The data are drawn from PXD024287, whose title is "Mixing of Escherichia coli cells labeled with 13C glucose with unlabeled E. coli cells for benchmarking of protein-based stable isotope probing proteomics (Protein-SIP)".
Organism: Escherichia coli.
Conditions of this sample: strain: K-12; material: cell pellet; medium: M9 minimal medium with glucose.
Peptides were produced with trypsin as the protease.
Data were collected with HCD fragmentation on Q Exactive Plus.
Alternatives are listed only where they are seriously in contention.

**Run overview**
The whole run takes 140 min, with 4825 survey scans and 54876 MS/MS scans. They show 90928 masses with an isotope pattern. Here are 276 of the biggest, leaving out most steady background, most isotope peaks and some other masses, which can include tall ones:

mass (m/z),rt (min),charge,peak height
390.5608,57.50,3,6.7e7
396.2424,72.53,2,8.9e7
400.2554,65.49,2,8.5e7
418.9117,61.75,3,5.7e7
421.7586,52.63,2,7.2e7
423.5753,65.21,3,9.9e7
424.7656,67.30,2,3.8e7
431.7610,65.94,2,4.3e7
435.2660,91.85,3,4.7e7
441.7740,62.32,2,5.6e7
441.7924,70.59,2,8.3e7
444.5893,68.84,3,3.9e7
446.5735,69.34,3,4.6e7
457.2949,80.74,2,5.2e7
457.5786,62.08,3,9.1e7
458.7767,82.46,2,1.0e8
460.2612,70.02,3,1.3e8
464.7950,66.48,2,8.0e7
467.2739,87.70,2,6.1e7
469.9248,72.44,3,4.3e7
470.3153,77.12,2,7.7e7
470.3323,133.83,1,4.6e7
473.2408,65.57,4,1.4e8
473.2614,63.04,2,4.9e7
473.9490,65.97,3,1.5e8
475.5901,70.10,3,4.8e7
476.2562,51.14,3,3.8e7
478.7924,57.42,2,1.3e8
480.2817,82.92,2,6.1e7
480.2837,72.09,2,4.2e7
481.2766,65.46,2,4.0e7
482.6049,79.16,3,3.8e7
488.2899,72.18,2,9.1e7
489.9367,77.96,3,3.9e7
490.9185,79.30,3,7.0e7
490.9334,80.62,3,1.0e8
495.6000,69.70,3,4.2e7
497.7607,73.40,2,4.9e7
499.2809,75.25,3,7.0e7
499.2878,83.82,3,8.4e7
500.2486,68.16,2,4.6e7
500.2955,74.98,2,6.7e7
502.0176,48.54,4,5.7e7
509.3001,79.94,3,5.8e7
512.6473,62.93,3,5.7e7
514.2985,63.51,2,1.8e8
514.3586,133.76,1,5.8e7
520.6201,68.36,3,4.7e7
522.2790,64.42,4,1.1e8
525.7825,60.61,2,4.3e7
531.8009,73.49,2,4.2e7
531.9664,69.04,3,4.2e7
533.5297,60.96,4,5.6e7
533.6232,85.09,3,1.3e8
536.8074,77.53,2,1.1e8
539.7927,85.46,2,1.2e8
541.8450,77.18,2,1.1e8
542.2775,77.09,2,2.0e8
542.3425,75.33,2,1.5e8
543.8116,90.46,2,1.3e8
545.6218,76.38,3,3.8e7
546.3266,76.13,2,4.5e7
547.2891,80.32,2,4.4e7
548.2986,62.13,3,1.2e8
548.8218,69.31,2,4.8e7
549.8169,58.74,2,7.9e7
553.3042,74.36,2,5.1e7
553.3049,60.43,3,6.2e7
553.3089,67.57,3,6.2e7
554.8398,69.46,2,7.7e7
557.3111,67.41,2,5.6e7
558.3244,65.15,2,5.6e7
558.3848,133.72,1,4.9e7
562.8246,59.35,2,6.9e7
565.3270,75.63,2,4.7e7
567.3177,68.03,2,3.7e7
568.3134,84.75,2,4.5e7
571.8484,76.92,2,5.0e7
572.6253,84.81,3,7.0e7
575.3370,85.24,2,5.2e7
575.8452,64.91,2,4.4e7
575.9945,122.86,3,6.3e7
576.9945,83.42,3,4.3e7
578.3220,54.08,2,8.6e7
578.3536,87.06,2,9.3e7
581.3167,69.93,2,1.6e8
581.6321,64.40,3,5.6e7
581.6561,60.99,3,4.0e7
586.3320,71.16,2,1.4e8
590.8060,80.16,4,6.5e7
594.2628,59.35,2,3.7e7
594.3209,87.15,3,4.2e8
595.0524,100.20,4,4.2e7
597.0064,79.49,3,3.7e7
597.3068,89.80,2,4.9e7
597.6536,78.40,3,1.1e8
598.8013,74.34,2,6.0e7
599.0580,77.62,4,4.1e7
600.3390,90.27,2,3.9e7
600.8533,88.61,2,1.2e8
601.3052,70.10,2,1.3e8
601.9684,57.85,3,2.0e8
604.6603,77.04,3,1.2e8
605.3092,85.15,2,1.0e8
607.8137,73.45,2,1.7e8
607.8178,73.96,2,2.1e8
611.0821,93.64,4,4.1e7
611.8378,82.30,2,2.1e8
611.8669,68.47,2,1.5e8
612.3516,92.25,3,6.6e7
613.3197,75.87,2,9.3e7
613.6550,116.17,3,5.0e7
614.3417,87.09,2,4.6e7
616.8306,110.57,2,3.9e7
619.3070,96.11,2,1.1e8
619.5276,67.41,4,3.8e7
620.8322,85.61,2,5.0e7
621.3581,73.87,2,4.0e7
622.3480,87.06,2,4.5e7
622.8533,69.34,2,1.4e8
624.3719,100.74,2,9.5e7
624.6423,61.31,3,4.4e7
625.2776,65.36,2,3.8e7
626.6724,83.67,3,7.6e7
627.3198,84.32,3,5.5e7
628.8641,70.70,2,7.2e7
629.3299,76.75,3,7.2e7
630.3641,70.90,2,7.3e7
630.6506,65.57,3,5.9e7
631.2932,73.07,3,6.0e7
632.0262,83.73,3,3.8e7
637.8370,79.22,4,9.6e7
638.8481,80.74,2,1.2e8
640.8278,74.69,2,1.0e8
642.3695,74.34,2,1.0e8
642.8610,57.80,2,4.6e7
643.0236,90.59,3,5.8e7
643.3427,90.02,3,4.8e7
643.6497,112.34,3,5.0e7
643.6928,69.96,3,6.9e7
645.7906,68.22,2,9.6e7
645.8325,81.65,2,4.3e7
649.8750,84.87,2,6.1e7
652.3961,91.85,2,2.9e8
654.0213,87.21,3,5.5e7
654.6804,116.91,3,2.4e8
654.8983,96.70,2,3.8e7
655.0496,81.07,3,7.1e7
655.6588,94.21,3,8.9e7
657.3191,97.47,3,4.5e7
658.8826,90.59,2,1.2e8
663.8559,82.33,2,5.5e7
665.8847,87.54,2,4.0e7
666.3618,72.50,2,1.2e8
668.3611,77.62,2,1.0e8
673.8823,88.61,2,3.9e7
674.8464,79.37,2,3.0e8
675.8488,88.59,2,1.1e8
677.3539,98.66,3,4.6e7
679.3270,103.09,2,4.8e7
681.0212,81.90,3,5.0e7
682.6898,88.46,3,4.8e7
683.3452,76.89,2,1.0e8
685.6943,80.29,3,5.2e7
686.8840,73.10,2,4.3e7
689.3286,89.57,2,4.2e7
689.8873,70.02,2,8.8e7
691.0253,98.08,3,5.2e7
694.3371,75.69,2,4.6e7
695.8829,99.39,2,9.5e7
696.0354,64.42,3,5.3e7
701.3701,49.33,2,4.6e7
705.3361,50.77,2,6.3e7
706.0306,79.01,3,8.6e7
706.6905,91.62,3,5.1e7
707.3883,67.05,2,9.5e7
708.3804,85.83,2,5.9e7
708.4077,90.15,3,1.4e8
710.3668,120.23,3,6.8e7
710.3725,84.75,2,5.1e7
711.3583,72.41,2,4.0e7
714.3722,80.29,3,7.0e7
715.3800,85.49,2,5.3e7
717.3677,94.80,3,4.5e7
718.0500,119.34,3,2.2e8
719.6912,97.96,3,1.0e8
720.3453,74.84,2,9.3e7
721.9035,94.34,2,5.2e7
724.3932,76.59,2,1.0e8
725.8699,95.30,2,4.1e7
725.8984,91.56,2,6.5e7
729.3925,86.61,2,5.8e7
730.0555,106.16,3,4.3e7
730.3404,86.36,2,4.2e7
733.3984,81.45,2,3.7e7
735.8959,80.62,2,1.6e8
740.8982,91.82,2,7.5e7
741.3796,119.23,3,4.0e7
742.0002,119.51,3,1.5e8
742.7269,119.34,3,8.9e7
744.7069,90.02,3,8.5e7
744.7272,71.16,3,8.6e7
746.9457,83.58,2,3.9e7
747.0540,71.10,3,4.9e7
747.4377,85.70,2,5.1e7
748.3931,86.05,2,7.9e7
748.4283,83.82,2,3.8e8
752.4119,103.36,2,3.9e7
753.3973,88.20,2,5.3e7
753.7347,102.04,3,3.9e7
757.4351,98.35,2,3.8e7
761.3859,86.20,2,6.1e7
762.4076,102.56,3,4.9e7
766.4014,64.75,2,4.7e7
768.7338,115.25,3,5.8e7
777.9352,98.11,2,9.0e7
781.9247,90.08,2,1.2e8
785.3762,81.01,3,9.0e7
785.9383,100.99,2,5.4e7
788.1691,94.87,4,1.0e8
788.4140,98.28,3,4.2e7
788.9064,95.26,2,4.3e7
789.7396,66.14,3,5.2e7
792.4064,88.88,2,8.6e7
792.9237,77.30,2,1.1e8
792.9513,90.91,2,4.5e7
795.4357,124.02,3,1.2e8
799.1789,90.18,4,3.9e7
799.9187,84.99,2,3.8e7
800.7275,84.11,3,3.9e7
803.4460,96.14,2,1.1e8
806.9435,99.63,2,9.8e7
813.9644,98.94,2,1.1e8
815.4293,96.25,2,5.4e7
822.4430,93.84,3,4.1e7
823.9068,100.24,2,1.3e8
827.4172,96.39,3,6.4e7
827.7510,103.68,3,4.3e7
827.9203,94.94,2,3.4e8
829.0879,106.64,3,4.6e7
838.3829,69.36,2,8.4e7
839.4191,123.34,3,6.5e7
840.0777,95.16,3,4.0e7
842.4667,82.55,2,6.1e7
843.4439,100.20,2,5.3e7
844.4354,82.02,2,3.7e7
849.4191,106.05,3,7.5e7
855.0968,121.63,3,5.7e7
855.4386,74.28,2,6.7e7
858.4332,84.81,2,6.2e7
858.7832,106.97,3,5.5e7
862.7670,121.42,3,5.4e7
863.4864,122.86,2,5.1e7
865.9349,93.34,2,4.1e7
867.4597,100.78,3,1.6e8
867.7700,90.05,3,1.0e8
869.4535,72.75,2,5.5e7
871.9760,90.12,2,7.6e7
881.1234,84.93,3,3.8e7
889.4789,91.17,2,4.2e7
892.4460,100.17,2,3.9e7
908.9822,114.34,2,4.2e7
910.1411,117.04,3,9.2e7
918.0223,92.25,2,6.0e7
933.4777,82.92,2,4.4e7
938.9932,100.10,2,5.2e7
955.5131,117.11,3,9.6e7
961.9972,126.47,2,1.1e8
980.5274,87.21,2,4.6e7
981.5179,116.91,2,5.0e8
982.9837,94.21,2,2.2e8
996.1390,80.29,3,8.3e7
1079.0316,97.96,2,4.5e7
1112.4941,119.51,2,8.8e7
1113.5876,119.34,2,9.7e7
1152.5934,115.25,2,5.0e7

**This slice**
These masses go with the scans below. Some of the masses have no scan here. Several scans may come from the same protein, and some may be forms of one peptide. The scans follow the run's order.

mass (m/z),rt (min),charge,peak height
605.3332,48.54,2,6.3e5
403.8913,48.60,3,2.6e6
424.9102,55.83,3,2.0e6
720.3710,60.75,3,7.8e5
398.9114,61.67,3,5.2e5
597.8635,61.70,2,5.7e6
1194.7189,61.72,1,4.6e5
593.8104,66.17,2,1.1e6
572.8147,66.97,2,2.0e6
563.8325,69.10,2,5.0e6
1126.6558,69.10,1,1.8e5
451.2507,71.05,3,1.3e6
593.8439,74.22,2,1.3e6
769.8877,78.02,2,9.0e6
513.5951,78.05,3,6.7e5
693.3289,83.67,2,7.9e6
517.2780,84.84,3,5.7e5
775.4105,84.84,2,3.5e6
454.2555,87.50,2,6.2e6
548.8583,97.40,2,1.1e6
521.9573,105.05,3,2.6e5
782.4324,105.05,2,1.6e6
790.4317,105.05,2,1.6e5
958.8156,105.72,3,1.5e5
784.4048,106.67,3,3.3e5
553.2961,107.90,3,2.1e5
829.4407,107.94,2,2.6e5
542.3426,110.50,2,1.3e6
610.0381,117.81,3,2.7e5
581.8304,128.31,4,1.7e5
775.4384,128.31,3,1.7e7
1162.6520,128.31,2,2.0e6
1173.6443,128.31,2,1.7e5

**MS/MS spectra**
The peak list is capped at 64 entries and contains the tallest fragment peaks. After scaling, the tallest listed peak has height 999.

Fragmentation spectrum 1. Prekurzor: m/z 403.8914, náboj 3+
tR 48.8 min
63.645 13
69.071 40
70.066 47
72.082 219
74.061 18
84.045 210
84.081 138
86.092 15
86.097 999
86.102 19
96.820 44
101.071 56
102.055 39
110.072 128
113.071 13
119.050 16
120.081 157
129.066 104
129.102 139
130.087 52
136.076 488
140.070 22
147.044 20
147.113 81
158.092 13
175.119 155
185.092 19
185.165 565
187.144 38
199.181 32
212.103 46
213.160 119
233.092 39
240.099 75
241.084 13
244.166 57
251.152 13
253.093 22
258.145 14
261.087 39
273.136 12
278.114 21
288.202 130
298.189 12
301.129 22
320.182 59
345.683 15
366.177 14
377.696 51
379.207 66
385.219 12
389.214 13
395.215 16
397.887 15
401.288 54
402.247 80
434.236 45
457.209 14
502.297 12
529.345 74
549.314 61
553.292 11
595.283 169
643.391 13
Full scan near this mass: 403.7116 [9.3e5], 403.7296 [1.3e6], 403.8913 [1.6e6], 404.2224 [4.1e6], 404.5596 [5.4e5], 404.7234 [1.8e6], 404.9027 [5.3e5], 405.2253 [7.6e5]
Matches: {"QTLIDHLNQK": "99%"}
From: Translation initiation factor IF-2 (infB, P0A706)
Peaks accounted for: imm L/I 86.097, imm Q-NH3 84.045, y1-H2O 129.102, imm K-NH3 84.081, imm H 110.072, y1 147.113, y5++ 320.182, a1 101.071, y1-NH3 130.087, y6++ 377.696, b2-H2O 212.103, y7++ 434.236, y1++ 74.061, parent-H2O+++ 397.887, b6-H2O++ 345.683, IDH internal 366.177, y2-NH3 258.145, y3 389.214, y4 502.297, b5-H2O 553.292

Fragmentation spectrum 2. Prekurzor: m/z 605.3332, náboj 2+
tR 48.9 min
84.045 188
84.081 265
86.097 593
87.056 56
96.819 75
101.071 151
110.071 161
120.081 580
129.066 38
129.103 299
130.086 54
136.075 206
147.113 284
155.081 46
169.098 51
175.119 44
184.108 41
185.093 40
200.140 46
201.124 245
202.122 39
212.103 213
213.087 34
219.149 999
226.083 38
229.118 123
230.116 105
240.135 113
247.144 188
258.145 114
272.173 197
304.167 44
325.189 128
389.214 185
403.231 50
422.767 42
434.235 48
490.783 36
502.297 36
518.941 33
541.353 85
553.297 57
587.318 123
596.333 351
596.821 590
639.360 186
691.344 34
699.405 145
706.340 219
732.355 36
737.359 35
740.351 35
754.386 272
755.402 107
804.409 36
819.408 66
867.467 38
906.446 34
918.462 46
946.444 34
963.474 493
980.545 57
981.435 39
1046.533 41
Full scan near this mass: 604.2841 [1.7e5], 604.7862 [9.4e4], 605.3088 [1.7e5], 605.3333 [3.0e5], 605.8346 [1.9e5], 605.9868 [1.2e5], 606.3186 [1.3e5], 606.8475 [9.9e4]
Same neutral mass as scan 1, at another charge and at about the same time. Shared peaks include that scan's y1, y3, y4 and y7++.
Matches: {"QTLIDHLNQK": "99%"}
From: Translation initiation factor IF-2 (infB, P0A706)
Peaks accounted for: imm L/I 86.097, parent-NH3++ 596.821, parent-H2O++ 596.333, y1-H2O 129.103, y1 147.113, y6 754.386, imm K-NH3 84.081, ID-CO internal 201.124, b2-H2O 212.103, imm Q-NH3 84.045, y5 639.360, y3 389.214, imm H 110.071, a1 101.071, b3-H2O 325.189, ID internal 229.118, y2-NH3 258.145, b2 230.116, y8 980.545, b5-H2O 553.297, imm N 87.056, y1-NH3 130.086, y7++ 434.235, b8-NH3 918.462, b9-NH3 1046.533, a2 202.122, y7 867.467, b7-NH3 804.409, y8++ 490.783, y4 502.297, y6-NH3 737.359, b2-NH3 213.087, b6-NH3 691.344
Another precursor seems to contribute: FVGSLTSDQQK [z=2] - b2 247.144, b3 304.167, y3 403.231, y6 706.340, y9 963.474

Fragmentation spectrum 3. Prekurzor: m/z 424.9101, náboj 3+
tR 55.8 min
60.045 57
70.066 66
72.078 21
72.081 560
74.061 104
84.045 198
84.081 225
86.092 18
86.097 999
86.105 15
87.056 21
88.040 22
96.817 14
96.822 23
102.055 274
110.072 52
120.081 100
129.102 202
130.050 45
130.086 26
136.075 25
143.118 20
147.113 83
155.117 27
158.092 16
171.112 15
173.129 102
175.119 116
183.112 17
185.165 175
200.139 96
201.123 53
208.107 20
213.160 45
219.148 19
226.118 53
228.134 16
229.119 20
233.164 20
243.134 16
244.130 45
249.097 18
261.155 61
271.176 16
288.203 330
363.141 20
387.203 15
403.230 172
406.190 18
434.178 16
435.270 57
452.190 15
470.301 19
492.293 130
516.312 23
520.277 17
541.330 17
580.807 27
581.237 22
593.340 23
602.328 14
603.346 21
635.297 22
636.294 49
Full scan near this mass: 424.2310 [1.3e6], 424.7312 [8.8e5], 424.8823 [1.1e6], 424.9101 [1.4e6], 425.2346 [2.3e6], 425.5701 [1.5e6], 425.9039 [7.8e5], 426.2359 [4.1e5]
Matches: {"KVIEAESLDLR": "99%"}
From: Translation initiation factor IF-2 (infB, P0A706)
Peaks accounted for: imm L/I 86.097, imm V 72.081, y2 288.203, imm E 102.055, imm K-NH3 84.081, imm E-H2O 84.045, VI-CO internal 185.165, y3 403.230, y1 175.119, SL-CO internal 173.129, imm S 60.045, SL internal 201.123, VI internal 213.160, y4 516.312, imm D 88.040, y5 603.346, LD internal 229.119, b4 470.301, b5 541.330, SL-H2O internal 183.112, y2-NH3 271.176, IE internal 243.134, y1-NH3 158.092
Another precursor seems to contribute: EHNAEVTGFIR [z=3] - y3 435.270, b4 452.190, y4 492.293, y5 593.340

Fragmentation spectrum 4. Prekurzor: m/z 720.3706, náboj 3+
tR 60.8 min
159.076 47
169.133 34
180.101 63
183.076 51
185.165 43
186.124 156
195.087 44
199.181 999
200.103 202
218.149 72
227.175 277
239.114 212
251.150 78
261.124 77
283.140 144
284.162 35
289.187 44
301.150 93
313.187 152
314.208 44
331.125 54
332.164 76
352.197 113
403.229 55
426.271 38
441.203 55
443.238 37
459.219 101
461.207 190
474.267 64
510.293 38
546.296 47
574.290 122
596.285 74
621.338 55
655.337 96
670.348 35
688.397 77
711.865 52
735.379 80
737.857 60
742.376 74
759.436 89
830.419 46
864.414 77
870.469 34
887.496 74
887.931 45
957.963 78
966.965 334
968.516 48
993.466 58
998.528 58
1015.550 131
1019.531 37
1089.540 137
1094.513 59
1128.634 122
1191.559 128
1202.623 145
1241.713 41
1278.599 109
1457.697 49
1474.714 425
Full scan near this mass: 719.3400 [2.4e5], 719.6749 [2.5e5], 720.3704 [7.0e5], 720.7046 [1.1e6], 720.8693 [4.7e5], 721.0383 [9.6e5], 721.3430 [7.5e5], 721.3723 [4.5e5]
Matches: {"LISADGKPVSPTEENFANAAK": "99%"}
From: Phosphate-binding protein PstS (pstS, P0AG82)
Peaks accounted for: a2 199.181, y14 1474.714, y19++ 966.965, b2 227.175, GK internal 186.124, y11 1191.559, y12 1278.599, DGK internal 301.150, y7 735.379, y19-H2O++ 957.963, y8 864.414, y11++ 596.285, y2 218.149, y5 474.267, y14++ 737.857, y10 1094.513, y9 993.466, y4 403.229, y6 621.338, SADG internal 331.125, y14-NH3 1457.697, SA internal 159.076, y16++ 830.419, y17++ 887.931, y3 289.187, b3 314.208, PVS internal 284.162
Another precursor seems to contribute: AQIIQQAGNSVLAK [z=2] - b2 200.103, b3 313.187, b4 426.271, y7 688.397, y8 759.436, y9 887.496, y10 1015.550, y11 1128.634, y12 1241.713

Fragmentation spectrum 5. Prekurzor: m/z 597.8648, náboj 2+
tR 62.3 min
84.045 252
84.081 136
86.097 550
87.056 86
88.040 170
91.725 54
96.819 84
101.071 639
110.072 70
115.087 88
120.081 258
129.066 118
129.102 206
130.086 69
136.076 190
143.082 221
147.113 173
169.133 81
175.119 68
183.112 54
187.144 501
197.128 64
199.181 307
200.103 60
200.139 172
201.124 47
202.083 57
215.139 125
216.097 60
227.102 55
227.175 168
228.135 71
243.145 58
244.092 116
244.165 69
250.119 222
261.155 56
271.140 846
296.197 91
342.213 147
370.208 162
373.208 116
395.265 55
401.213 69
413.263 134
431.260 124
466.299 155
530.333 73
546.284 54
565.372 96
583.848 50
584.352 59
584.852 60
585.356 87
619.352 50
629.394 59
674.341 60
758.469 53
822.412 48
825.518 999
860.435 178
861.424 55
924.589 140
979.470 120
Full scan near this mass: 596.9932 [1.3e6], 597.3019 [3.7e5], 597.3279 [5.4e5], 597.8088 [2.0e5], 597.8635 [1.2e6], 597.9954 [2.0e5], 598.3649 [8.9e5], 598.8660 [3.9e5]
Matches: {"AAQVPVVVAVNK": "99%"}
From: Translation initiation factor IF-2 (infB, P0A706)
Peaks accounted for: y8 825.518, b3 271.140, imm Q 101.071, imm Q-NH3 84.045, b2 143.082, y1-H2O 129.102, y1 147.113, b4 370.208, PVVVA internal 466.299, y3-H2O 342.213, y9 924.589, imm K-NH3 84.081, y8++ 413.263, y4 431.260, PVVVAV internal 565.372, VPV internal 296.197, a2 115.087, imm N 87.056, y5 530.333, y1-NH3 130.086, y6 629.394, a3 243.145, y2 261.155, VPVV internal 395.265

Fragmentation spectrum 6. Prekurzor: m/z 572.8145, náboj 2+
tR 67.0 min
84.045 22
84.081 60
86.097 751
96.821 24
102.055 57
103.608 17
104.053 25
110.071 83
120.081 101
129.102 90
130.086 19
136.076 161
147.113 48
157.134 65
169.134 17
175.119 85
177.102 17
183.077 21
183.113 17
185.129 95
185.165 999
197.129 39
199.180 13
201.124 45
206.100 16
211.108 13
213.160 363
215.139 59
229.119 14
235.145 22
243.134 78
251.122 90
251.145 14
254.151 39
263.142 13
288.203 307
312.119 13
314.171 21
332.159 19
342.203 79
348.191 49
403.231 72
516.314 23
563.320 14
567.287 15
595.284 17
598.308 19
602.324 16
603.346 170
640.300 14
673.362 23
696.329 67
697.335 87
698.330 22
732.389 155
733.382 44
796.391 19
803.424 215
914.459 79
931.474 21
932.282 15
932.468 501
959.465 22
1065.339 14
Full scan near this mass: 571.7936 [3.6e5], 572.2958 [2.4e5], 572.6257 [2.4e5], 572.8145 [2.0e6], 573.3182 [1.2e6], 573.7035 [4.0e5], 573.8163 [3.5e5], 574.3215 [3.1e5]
Compared with scan 3, this peptide measures about 128.09 Da lighter. Recurring here: scan 3's y1, y2, y3, y4 and y5. Shifted by that mass: scan 3's b4 to 342.203 (b3 here).
Matches: {"VIEAESLDLR": "99%"}
From: Translation initiation factor IF-2 (infB, P0A706)
Peaks accounted for: a2 185.165, imm L/I 86.097, y8 932.468, b2 213.160, y2 288.203, y7 803.424, y5 603.346, y6 732.389, y1 175.119, b3 342.203, y8-H2O 914.459, IE internal 243.134, y3 403.231, IE-CO internal 215.139, imm E 102.055, SL internal 201.124, y4 516.314, imm E-H2O 84.045, IEA internal 314.171, SL-H2O internal 183.113, LD internal 229.119

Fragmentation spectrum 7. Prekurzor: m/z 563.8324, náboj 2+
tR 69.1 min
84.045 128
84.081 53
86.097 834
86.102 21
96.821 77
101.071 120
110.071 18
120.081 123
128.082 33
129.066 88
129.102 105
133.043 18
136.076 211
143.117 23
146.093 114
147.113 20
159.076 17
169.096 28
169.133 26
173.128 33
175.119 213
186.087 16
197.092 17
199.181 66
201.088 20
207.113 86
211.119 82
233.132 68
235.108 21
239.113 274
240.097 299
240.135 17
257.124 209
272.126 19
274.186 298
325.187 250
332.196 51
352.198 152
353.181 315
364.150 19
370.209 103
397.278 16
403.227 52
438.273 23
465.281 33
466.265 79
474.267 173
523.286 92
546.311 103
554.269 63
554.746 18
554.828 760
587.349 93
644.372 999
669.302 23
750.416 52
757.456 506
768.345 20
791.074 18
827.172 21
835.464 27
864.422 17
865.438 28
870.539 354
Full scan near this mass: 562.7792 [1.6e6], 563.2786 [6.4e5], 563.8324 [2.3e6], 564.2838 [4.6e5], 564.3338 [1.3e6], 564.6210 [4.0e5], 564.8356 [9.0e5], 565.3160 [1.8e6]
Matches: {"QQIIGLAEVR": "99%"}
From: Translation initiation factor IF-2 (infB, P0A706)
Peaks accounted for: y6 644.372, imm L/I 86.097, parent-H2O++ 554.828, y7 757.456, y8 870.539, b3-NH3 353.181, b2-NH3 240.097, y2 274.186, b2-H2O 239.113, y1 175.119, b2 257.124, y4 474.267, b3-H2O 352.198, imm E-H2O 84.045, a1 101.071, b3 370.209, y5 587.349, b5-NH3 523.286, b4-NH3 466.265, y3 403.227, b4-H2O 465.281, b8-H2O 835.464, AE internal 201.088, IIGL internal 397.278

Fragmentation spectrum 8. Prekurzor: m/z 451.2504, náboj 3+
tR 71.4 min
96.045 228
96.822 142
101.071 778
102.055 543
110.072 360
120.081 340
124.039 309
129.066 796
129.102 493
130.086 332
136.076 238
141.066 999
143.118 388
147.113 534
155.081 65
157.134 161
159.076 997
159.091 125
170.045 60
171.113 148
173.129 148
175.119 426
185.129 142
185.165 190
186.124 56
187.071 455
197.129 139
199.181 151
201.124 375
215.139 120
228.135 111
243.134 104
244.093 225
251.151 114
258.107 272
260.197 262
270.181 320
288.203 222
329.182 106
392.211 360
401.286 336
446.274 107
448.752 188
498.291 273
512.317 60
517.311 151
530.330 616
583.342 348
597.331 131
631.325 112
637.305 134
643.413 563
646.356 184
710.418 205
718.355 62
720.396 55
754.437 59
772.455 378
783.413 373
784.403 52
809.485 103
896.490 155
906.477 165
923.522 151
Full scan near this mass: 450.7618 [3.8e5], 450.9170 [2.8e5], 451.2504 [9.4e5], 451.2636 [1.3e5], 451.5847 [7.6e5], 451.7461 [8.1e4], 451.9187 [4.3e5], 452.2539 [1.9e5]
Matches: {"GEGLVLHEAWLK": "99%"}
From: NMN amidohydrolase-like protein YfaY (yfaY, P77808)
Peaks accounted for: a2 159.076, imm E 102.055, y1 147.113, y1-H2O 129.102, b2 187.071, y6 783.413, imm H 110.072, y6++ 392.211, y10++ 583.342, y1-NH3 130.086, GLV internal 270.181, y8++ 498.291, y2 260.197, b3 244.093, y7++ 448.752, y5 646.356, b9 906.477, y7 896.490, y4 517.311, imm W 159.091, y3 446.274

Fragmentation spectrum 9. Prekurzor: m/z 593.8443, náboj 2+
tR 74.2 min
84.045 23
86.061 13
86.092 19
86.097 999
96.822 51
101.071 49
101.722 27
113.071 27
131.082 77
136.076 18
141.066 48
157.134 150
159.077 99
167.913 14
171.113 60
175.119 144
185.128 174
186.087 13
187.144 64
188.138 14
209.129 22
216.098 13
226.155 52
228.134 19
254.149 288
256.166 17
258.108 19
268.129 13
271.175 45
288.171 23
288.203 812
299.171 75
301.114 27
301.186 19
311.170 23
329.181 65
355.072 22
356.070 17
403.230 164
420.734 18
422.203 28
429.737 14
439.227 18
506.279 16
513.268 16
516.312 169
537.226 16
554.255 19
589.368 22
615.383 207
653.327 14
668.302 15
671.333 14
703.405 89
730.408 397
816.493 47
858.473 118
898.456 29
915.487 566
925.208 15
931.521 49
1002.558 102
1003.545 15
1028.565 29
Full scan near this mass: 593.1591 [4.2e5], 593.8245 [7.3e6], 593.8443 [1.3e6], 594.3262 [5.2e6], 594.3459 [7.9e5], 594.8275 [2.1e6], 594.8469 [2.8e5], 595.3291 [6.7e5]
Matches: {"LAADLNTVLTR": "98%"}
From: HTH-type transcriptional regulatory protein TyrR (tyrR, P07604)
Peaks accounted for: imm L/I 86.097, b2 185.128, a2 157.134, y1 175.119, y9 1002.558, y6 703.405, y8 931.521, y7 816.493, y5 589.368, AAD internal 258.108, b3 256.166
Another precursor seems to contribute: GTLGQDVIDIR [z=2] - b2 159.077, y2 288.203, b4 329.181, y3 403.230, y4 516.312, y5 615.383, b7 671.333, y6 730.408, y7 858.473, y8 915.487

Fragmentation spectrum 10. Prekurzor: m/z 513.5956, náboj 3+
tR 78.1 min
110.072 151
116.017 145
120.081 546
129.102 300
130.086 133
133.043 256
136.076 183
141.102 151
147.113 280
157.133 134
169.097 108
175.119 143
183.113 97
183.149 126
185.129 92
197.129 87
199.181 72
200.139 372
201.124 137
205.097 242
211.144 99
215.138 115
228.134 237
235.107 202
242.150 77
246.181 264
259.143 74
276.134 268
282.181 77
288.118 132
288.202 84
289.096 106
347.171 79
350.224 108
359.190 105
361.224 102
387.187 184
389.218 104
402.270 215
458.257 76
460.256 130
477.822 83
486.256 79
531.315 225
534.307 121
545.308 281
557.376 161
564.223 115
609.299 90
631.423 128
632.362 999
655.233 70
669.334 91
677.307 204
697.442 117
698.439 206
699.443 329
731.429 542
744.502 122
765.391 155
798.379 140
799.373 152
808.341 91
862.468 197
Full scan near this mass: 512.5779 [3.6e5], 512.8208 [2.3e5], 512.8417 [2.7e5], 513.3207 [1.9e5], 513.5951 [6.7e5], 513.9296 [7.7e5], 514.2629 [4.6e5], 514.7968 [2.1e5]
Matches: {"FGAIAGC[+57.0215]MVTEGVVK": "99%"}
From: Translation initiation factor IF-2 (infB, P0A706)
Peaks accounted for: y6 632.362, imm F 120.081, y7 731.429, y1-H2O 129.102, y1 147.113, b3 276.134, y2 246.181, imm C(cam) 133.043, b2 205.097, y5 531.315, y4 402.270, b7 677.307, y8 862.468, VTEG internal 387.187, y1-NH3 130.086, TEG internal 288.118, b5 460.256, AGC[+57.0215] internal 289.096, b4 389.218, a4 361.224, b8 808.341, GAI internal 242.150

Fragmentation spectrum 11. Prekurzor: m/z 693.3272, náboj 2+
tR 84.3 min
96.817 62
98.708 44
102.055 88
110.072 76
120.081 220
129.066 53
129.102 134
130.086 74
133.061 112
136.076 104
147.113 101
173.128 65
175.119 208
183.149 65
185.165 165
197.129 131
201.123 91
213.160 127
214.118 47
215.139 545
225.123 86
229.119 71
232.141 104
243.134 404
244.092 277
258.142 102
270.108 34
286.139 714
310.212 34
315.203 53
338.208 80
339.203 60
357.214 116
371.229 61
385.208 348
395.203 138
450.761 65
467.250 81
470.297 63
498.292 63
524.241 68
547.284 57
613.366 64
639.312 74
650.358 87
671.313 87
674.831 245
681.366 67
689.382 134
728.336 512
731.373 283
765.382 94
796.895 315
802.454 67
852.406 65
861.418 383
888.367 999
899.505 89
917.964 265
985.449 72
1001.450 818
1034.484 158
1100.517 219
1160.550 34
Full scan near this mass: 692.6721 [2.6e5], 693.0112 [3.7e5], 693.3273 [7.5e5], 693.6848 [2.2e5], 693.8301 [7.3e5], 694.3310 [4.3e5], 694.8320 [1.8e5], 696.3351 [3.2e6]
Matches: {"GDIVLC[+57.0215]GFEYGR": "99%"}
From: Translation initiation factor IF-2 (infB, P0A706)
Peaks accounted for: y7 888.367, y8 1001.450, b3 286.139, y6 728.336, b4 385.208, imm F 120.081, y9 1100.517, y1 175.119, IV-CO internal 185.165, y3 395.203, IV internal 213.160, a4 357.214, y2 232.141, imm Y 136.076, a3 258.142, DI-CO internal 201.123, imm E 102.055, y5 671.313, DI internal 229.119, y4 524.241, b5 498.292, a5 470.297

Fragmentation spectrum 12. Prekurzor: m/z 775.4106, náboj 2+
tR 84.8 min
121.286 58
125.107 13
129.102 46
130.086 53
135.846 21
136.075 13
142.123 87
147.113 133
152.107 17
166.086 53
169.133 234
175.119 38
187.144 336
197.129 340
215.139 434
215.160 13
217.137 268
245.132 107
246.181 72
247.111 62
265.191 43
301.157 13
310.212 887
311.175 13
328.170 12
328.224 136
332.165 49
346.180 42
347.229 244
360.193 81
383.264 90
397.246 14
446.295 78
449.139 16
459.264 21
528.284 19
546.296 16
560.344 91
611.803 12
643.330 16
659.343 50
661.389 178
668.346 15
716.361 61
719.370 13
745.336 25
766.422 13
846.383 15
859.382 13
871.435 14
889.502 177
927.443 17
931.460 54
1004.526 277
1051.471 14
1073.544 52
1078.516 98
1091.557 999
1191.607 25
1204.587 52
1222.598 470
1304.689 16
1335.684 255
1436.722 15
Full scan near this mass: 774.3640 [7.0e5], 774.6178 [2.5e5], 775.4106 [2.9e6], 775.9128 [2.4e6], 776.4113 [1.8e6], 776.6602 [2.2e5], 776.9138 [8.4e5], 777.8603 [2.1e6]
Matches: {"LTLMSDDLTNVTVK": "99%"}
From: Uncharacterized lipoprotein YedD (yedD, P31063)
Peaks accounted for: y10 1091.557, b3-H2O 310.212, y11 1222.598, b2 215.139, b2-H2O 197.129, a2 187.144, y9 1004.526, LM-CO internal 217.137, y12 1335.684, y3 347.229, y6 661.389, y8 889.502, b3 328.224, y1 147.113, LM internal 245.132, y5 560.344, y4 446.295, y2 246.181, y1-NH3 130.086, y10-H2O 1073.544, y11-H2O 1204.587, y12-H2O++ 659.343, LMS internal 332.165, y1-H2O 129.102, TLM internal 346.180, b4 459.264, b5-H2O 528.284, b5 546.296, y12++ 668.346, y13 1436.722, y11++ 611.803, TLM-H2O internal 328.170

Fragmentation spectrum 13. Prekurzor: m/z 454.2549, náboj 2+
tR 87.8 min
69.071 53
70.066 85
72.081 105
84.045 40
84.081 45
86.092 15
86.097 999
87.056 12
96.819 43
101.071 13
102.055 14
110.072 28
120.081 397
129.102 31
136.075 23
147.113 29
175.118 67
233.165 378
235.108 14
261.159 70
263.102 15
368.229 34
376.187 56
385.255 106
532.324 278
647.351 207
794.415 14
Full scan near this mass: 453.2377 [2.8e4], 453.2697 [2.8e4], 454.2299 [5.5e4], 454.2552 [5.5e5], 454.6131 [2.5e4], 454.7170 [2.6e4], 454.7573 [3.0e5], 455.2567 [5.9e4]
Matches: {"IFDFPLR": "99%"}
From: Glyoxalase ElbB (elbB, P0ABU5)
Peaks accounted for: imm L/I 86.097, imm F 120.081, a2 233.165, y4 532.324, y5 647.351, y3 385.255, imm P 70.066, b2 261.159, y1 175.118, b3 376.187, y3-NH3 368.229, FD internal 263.102, y6 794.415, FD-CO internal 235.108

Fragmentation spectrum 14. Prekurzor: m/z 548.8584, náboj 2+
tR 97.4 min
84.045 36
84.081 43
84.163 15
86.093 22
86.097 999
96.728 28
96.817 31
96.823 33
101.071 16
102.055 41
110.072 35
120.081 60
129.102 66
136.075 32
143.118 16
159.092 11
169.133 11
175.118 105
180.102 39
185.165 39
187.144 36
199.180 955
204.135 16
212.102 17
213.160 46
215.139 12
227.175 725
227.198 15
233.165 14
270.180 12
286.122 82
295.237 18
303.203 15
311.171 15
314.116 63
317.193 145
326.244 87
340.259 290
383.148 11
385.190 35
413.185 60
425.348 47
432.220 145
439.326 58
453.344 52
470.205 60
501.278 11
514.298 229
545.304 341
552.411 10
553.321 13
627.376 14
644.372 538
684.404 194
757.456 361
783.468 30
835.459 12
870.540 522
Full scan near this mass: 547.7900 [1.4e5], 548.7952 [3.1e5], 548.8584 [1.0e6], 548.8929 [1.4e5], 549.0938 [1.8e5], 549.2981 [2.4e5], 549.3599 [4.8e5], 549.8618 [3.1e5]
Matches: {"LILLVLDAAR": "99%"}
From: Regulator of sigma D (rsd, P0AFX5)
Peaks accounted for: imm L/I 86.097, a2 199.180, b2 227.175, y6 644.372, y8 870.540, y7 757.456, y5 545.304, b3 340.259, y4 432.220, y3 317.193, y1 175.118, LLV internal 326.244, ILLV internal 439.326, b4 453.344, a4 425.348, LV internal 213.160, LV-CO internal 185.165, b5 552.411

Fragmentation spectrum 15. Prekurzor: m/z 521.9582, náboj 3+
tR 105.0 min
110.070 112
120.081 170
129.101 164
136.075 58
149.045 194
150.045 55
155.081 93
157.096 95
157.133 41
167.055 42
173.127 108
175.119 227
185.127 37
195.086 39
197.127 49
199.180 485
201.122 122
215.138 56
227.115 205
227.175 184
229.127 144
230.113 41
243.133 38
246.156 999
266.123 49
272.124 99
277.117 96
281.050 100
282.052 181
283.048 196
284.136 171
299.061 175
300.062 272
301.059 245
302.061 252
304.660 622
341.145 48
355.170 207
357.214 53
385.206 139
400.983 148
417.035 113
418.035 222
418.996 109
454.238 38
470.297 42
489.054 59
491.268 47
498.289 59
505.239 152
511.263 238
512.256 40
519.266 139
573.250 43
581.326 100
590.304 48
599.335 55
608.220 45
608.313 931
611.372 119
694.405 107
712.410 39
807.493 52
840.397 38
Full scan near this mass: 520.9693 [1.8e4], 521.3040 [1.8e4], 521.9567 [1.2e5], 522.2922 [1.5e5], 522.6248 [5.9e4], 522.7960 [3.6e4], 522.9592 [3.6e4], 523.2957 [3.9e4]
Matches: {"LIGVDILTMPGVAGHA": "99%"}
From: UPF0301 protein YqgE (yqgE, Q8XCW1)
Peaks accounted for: y7 608.313, y7++ 304.660, a2 199.180, y6 511.263, y4 355.170, y2 227.115, b2 227.175, y3 284.136, IGVD internal 385.206, PGVAGH internal 519.266, b6 611.372, imm H 110.070, GVD internal 272.124, b5 498.289, b8-H2O 807.493, y3-H2O 266.123, a5 470.297, y9 840.397, y5 454.238

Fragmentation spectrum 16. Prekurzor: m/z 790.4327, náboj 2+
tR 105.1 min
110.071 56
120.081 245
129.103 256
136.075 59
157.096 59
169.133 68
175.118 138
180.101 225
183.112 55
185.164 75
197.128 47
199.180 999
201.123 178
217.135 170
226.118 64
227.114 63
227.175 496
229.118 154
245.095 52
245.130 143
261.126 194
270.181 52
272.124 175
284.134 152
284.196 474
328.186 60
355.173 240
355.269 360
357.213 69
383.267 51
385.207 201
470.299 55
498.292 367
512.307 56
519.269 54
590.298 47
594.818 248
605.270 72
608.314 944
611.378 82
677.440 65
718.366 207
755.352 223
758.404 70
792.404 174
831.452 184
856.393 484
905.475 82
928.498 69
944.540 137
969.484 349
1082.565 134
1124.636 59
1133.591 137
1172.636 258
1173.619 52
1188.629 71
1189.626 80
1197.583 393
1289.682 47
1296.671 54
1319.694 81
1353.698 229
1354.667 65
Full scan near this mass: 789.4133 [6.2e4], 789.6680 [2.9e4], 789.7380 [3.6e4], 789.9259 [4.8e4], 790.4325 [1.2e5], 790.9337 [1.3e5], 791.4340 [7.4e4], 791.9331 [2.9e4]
Against scan 15, the neutral mass is about 16.00 Da heavier. Recurring here: scan 15's b2, b5, b6, y2, y3, y4 and y7. Shifted by that mass: scan 15's y9 to 856.393.
Matches: {"LIGVDILTM[+15.9949]PGVAGHA": "99%"}
From: UPF0301 protein YqgE (yqgE, Q8XCW1)
Peaks accounted for: a2 199.180, y7 608.314, b2 227.175, y9 856.393, b3 284.196, y12 1197.583, b5 498.292, a4 355.269, y10 969.484, GV-CO internal 129.103, y4 355.173, y14 1353.698, y8 755.352, IGVD internal 385.207, DI-CO internal 201.123, GVD internal 272.124, y9-CH4SO 792.404, DI internal 229.118, y3 284.134, y12-CH4SO 1133.591, y11 1082.565, b6 611.378, y2 227.114, VDI internal 328.186, GV internal 157.096, imm H 110.071, a5 470.299, PGVAGH internal 519.269, y13 1296.671, M[+15.9949]P internal 245.095, IGV internal 270.181, b4 383.267, y14-CH4SO 1289.682, y12-H2O++ 590.298
Another precursor seems to contribute: IM[+15.9949]FPMIISVEEVR [z=2] - y1 175.118, b2 261.126, y7 831.452, y8 944.540, y10 1172.636, y11 1319.694

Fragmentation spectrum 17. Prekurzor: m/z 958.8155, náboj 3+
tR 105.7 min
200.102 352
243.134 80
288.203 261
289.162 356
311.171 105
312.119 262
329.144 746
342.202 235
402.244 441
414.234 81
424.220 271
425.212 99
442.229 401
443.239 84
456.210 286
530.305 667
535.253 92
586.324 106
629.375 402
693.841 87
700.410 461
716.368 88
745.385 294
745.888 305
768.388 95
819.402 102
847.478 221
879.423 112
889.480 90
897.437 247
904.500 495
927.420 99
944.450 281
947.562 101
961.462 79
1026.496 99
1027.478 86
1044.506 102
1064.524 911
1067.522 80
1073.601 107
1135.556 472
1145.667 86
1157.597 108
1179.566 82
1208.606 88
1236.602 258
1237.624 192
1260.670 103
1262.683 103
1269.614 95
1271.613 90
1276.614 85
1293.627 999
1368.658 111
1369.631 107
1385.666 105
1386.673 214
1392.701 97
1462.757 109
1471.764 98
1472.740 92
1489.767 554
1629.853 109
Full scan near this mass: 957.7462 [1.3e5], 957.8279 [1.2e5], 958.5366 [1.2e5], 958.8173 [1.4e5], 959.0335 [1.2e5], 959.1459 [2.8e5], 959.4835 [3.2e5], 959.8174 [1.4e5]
Matches: {"QAELPASAEFINNPVGTAC[+57.0215]GFAVQLNR": "99%"}
From: NMN amidohydrolase-like protein YfaY (yfaY, P77808)
Peaks accounted for: y12 1293.627, y9 1064.524, b3 329.144, y4 530.305, y14 1489.767, y8 904.500, y10 1135.556, y6 700.410, y3 402.244, y5 629.375, b4 442.229, y2 289.162, b2 200.102, y14++ isotope 745.888, y14++ 745.385, PASAE internal 456.210, b4-H2O 424.220, b3-NH3 312.119, y11 1236.602, b9 897.437, y6-NH3++ 342.202, y7 847.478, b9-H2O 879.423, b13-NH3 1368.658, b11 1157.597, b13 1385.666, NPV internal 311.171, b10 1044.506, b10-H2O 1026.496, NNPV internal 425.212, y14-H2O 1471.764, y13 1392.701, b8 768.388, y14-NH3 1472.740, b12 1271.613, y23-NH3++ 1208.606, b10-NH3 1027.478, y12-NH3 1276.614, a4 414.234, EL internal 243.134

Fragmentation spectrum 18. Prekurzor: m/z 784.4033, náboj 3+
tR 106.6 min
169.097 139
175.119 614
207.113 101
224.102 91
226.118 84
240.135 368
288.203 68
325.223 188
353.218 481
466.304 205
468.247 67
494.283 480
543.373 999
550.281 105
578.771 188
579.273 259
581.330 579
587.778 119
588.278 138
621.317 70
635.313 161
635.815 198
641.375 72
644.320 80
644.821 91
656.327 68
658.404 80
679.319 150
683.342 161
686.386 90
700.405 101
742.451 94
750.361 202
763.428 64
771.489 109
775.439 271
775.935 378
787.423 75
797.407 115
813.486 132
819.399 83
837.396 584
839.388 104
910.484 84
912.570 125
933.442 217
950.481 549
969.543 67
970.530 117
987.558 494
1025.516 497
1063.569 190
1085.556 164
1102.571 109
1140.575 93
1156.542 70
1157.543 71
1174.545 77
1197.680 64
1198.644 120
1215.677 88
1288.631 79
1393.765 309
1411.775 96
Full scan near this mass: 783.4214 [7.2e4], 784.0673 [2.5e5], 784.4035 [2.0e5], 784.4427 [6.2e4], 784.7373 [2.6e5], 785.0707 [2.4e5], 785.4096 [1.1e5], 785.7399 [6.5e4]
Matches: no peptide assigned

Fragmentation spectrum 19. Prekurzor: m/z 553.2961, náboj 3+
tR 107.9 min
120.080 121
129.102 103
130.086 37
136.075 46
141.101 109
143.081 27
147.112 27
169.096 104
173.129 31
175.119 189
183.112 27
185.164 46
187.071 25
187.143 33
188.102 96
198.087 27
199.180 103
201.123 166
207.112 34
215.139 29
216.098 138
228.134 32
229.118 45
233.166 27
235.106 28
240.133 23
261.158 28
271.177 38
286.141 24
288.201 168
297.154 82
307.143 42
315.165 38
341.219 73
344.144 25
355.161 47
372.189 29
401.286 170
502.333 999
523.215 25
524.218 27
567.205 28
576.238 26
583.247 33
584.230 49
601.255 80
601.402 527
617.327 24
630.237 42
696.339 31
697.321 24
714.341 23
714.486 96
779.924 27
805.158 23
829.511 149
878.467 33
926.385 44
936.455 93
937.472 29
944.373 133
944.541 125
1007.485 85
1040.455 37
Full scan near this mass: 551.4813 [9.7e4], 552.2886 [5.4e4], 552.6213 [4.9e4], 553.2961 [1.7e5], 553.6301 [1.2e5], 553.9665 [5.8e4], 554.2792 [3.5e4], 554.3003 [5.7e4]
Matches: {"NTVGDNLDDLVTILR": "99%"}
From: NMN amidohydrolase-like protein YfaY (yfaY, P77808)
Peaks accounted for: y4 502.333, y5 601.402, y1 175.119, y3 401.286, y2 288.201, TV internal 201.123, y7 829.511, b2 216.098, y8 944.541, y6 714.486, a2 188.102, b3-H2O 297.154, b6 601.255, b6-NH3 584.230, b4-NH3 355.161, LD internal 229.118, b9-H2O 926.385, b3 315.165, y2-NH3 271.177, b10-NH3 1040.455, TI-CO internal 187.143, b6-H2O 583.247, NL internal 228.134, TV-CO internal 173.129, b4 372.189, TI internal 215.139, b2-H2O 198.087, TV-H2O internal 183.112, LDD internal 344.144, b7-NH3 697.321, b7 714.341

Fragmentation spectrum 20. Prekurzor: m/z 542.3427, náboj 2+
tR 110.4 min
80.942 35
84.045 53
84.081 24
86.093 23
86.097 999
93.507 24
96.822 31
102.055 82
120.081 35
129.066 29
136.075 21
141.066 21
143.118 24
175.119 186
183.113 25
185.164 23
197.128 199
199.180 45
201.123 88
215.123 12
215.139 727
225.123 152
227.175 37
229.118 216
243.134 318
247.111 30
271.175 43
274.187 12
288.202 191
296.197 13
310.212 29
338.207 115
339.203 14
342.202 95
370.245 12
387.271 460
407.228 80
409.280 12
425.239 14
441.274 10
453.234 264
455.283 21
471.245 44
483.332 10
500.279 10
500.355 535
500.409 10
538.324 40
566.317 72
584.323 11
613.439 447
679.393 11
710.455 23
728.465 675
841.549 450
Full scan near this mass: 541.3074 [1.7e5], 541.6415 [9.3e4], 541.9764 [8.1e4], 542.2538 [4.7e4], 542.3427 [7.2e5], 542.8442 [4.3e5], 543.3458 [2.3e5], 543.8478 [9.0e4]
Matches: {"ELLDLLVLR": "99%"}
From: HTH-type transcriptional regulatory protein TyrR (tyrR, P07604)
Peaks accounted for: imm L/I 86.097, a2 215.139, y6 728.465, y4 500.355, y3 387.271, y7 841.549, y5 613.439, b2 243.134, b4-H2O 453.234, LD internal 229.118, y2 288.202, y1 175.119, b2-H2O 225.123, b3-H2O 338.207, LLD internal 342.202, LD-CO internal 201.123, a1 102.055, b5-H2O 566.317, imm E-H2O 84.045, LL-CO internal 199.180, b4 471.245, y2-NH3 271.175, LL internal 227.175, y6-H2O 710.455, LLDL internal 455.283, y3-NH3 370.245, b5 584.323, y4-NH3 483.332

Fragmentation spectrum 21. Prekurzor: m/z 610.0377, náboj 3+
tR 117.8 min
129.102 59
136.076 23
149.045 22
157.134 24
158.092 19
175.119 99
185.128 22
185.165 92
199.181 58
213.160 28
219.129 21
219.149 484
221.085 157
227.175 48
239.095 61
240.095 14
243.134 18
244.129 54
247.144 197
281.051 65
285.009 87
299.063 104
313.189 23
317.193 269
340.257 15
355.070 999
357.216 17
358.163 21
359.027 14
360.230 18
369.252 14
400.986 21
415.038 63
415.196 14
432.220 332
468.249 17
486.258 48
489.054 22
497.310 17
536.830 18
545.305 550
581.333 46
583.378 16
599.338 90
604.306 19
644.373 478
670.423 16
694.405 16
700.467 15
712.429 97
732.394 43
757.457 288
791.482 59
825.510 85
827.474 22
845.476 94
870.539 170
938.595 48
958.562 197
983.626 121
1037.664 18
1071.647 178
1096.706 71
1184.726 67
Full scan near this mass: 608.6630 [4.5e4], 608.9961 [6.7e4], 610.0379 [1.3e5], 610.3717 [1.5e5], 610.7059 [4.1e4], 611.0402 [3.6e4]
Compared with scan 14, this peptide measures about 731.39 Da heavier. Recurring here: scan 14's y1, y3, y4, y5, y6, y7 and y8. Moved by the same mass: scan 14's b2 to 958.562 (b8 here), b3 to 1071.647 (b9 here), b4 to 1184.726 (b10 here).
Matches: {"FVLEDKLILLVLDAAR": "99%"}
From: Regulator of sigma D (rsd, P0AFX5)
Peaks accounted for: y5 545.305, a2 219.149, y6 644.373, y4 432.220, y7 757.457, y3 317.193, b8 958.562, b2 247.144, b9 1071.647, y8 870.539, y9 983.626, y1 175.119, b7 845.476, VL-CO internal 185.165, y10 1096.706, b10 1184.726, y14++ 791.482, LI-CO internal 199.181, DK internal 244.129, LI internal 227.175, LEDK internal 486.258, b6 732.394, VL internal 213.160, b7-H2O 827.474, LED internal 358.163, y1-NH3 158.092, b3 360.230, LE internal 243.134, DKL internal 357.216, y12++ 670.423, LIL internal 340.257, y4-NH3 415.196

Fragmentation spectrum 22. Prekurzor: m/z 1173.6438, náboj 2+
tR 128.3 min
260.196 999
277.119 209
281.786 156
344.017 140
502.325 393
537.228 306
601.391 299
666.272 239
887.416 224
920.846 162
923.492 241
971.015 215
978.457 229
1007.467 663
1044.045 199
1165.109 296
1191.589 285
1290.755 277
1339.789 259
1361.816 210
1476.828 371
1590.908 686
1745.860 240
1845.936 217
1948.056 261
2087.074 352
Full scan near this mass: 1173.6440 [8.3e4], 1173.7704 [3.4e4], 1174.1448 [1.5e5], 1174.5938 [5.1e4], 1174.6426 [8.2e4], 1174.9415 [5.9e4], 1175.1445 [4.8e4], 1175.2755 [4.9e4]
Matches: {"AGTGIDELLDAILLQAEVLELK plus a sodium ion in place of a proton (+21.982 Da), site not determined": "40%"}
From: Translation initiation factor IF-2 (infB, P0A706), if the peptide is right
Peaks accounted for: y2 260.196, b10 1007.467, y4 502.325, b20 2087.074, b6 537.228, y5 601.391, b12 1191.589, b7 666.272

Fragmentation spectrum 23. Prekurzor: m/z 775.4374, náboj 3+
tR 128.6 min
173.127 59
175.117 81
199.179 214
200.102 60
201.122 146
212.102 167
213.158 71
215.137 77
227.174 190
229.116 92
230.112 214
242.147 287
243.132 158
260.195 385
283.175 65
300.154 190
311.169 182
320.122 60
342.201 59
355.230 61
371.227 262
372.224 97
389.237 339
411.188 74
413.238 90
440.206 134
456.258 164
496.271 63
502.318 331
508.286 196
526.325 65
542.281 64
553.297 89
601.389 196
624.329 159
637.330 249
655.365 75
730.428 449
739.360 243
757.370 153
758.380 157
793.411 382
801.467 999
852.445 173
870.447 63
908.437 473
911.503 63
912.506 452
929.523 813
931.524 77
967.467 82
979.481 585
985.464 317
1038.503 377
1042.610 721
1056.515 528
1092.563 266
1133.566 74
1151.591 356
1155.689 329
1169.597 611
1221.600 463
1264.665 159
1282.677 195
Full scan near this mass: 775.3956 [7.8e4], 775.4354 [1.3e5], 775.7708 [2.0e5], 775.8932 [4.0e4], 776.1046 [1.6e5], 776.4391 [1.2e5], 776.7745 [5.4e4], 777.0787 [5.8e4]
Matches: {"AGTGIDELLDAILLQAEVLELK": "99%"}
From: Translation initiation factor IF-2 (infB, P0A706)
Peaks accounted for: y7 801.467, y8 929.523, y9 1042.610, b12 1169.597, b11 1056.515, y8-NH3 912.506, y6 730.428, y2 260.195, b11-H2O 1038.503, b12-H2O 1151.591, y3 389.237, y4 502.318, y10 1155.689, b10 985.464, LQ internal 242.147, y3-H2O 371.227, b8-H2O 739.360, LL-CO internal 199.179, b3 230.112, y5 601.389, b13 1282.677, LL internal 227.174, LDA internal 300.154, b9-H2O 852.445, b3-H2O 212.102, y8-H2O++ 456.258, b13-H2O 1264.665, EL internal 243.132, b8 757.370, ID-CO internal 201.122, ID internal 229.116, LLDA internal 413.238, b10-H2O 967.467, EL-CO internal 215.137, VL internal 213.158, y8-H2O 911.503, b9 870.447, LLQ internal 355.230, QA internal 200.102, LLD internal 342.201

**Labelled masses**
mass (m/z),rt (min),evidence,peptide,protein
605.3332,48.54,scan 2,QTLIDHLNQK,infB
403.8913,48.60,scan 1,QTLIDHLNQK,infB
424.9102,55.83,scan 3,KVIEAESLDLR,infB
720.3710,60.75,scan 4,LISADGKPVSPTEENFANAAK,pstS
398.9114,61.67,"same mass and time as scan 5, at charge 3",AAQVPVVVAVNK,infB
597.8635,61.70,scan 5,AAQVPVVVAVNK,infB
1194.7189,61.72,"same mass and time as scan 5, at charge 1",AAQVPVVVAVNK,infB
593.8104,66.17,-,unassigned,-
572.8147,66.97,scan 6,VIEAESLDLR,infB
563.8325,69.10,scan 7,QQIIGLAEVR,infB
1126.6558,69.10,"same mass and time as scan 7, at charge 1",QQIIGLAEVR,infB
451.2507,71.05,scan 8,GEGLVLHEAWLK,yfaY
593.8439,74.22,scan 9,LAADLNTVLTR,tyrR
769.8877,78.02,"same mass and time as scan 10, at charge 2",FGAIAGC[+57.0215]MVTEGVVK,infB
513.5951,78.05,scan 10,FGAIAGC[+57.0215]MVTEGVVK,infB
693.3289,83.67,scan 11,GDIVLC[+57.0215]GFEYGR,infB
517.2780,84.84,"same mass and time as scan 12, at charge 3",LTLMSDDLTNVTVK,yedD
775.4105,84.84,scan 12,LTLMSDDLTNVTVK,yedD
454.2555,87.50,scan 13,IFDFPLR,elbB
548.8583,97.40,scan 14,LILLVLDAAR,rsd
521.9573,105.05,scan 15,LIGVDILTMPGVAGHA,yqgE
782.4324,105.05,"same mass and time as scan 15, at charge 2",LIGVDILTMPGVAGHA,yqgE
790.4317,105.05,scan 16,LIGVDILTM[+15.9949]PGVAGHA,yqgE
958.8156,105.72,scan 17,QAELPASAEFINNPVGTAC[+57.0215]GFAVQLNR,yfaY
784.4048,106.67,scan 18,unassigned,-
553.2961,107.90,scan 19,NTVGDNLDDLVTILR,yfaY
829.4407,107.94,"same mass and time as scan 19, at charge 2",NTVGDNLDDLVTILR,yfaY
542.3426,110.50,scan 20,ELLDLLVLR,tyrR
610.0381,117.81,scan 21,FVLEDKLILLVLDAAR,rsd
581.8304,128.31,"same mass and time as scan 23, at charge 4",AGTGIDELLDAILLQAEVLELK,infB
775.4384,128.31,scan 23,AGTGIDELLDAILLQAEVLELK,infB
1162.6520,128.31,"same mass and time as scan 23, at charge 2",AGTGIDELLDAILLQAEVLELK,infB
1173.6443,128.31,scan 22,AGTGIDELLDAILLQAEVLELK with a sodium ion in place of a proton (+21.982 Da); the site is not settled (only a guess),"infB, if the peptide is right"

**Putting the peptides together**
- Scans 1, 2, 3, 5, 6, 7, 10, 11 and 23: 8 peptides of Translation initiation factor IF-2 (infB, P0A706). These scans cover residues 43-52, 488-499, 537-558, 594-605, 756-766, 792-801 and 809-823 of its 890 residues. Scan 22 may belong here too.
- Scans 8, 17 and 19: 3 peptides of NMN amidohydrolase-like protein YfaY (yfaY, P77808). These scans cover residues 41-55, 87-98 and 118-144 of its 400 residues.
- Scans 9 and 20: 2 peptides of HTH-type transcriptional regulatory protein TyrR (tyrR, P07604). These scans cover residues 16-24 and 399-409 of its 513 residues.
- Scans 14 and 21: 2 peptides of Regulator of sigma D (rsd, P0AFX5). These scans cover residues 138-153 of its 158 residues.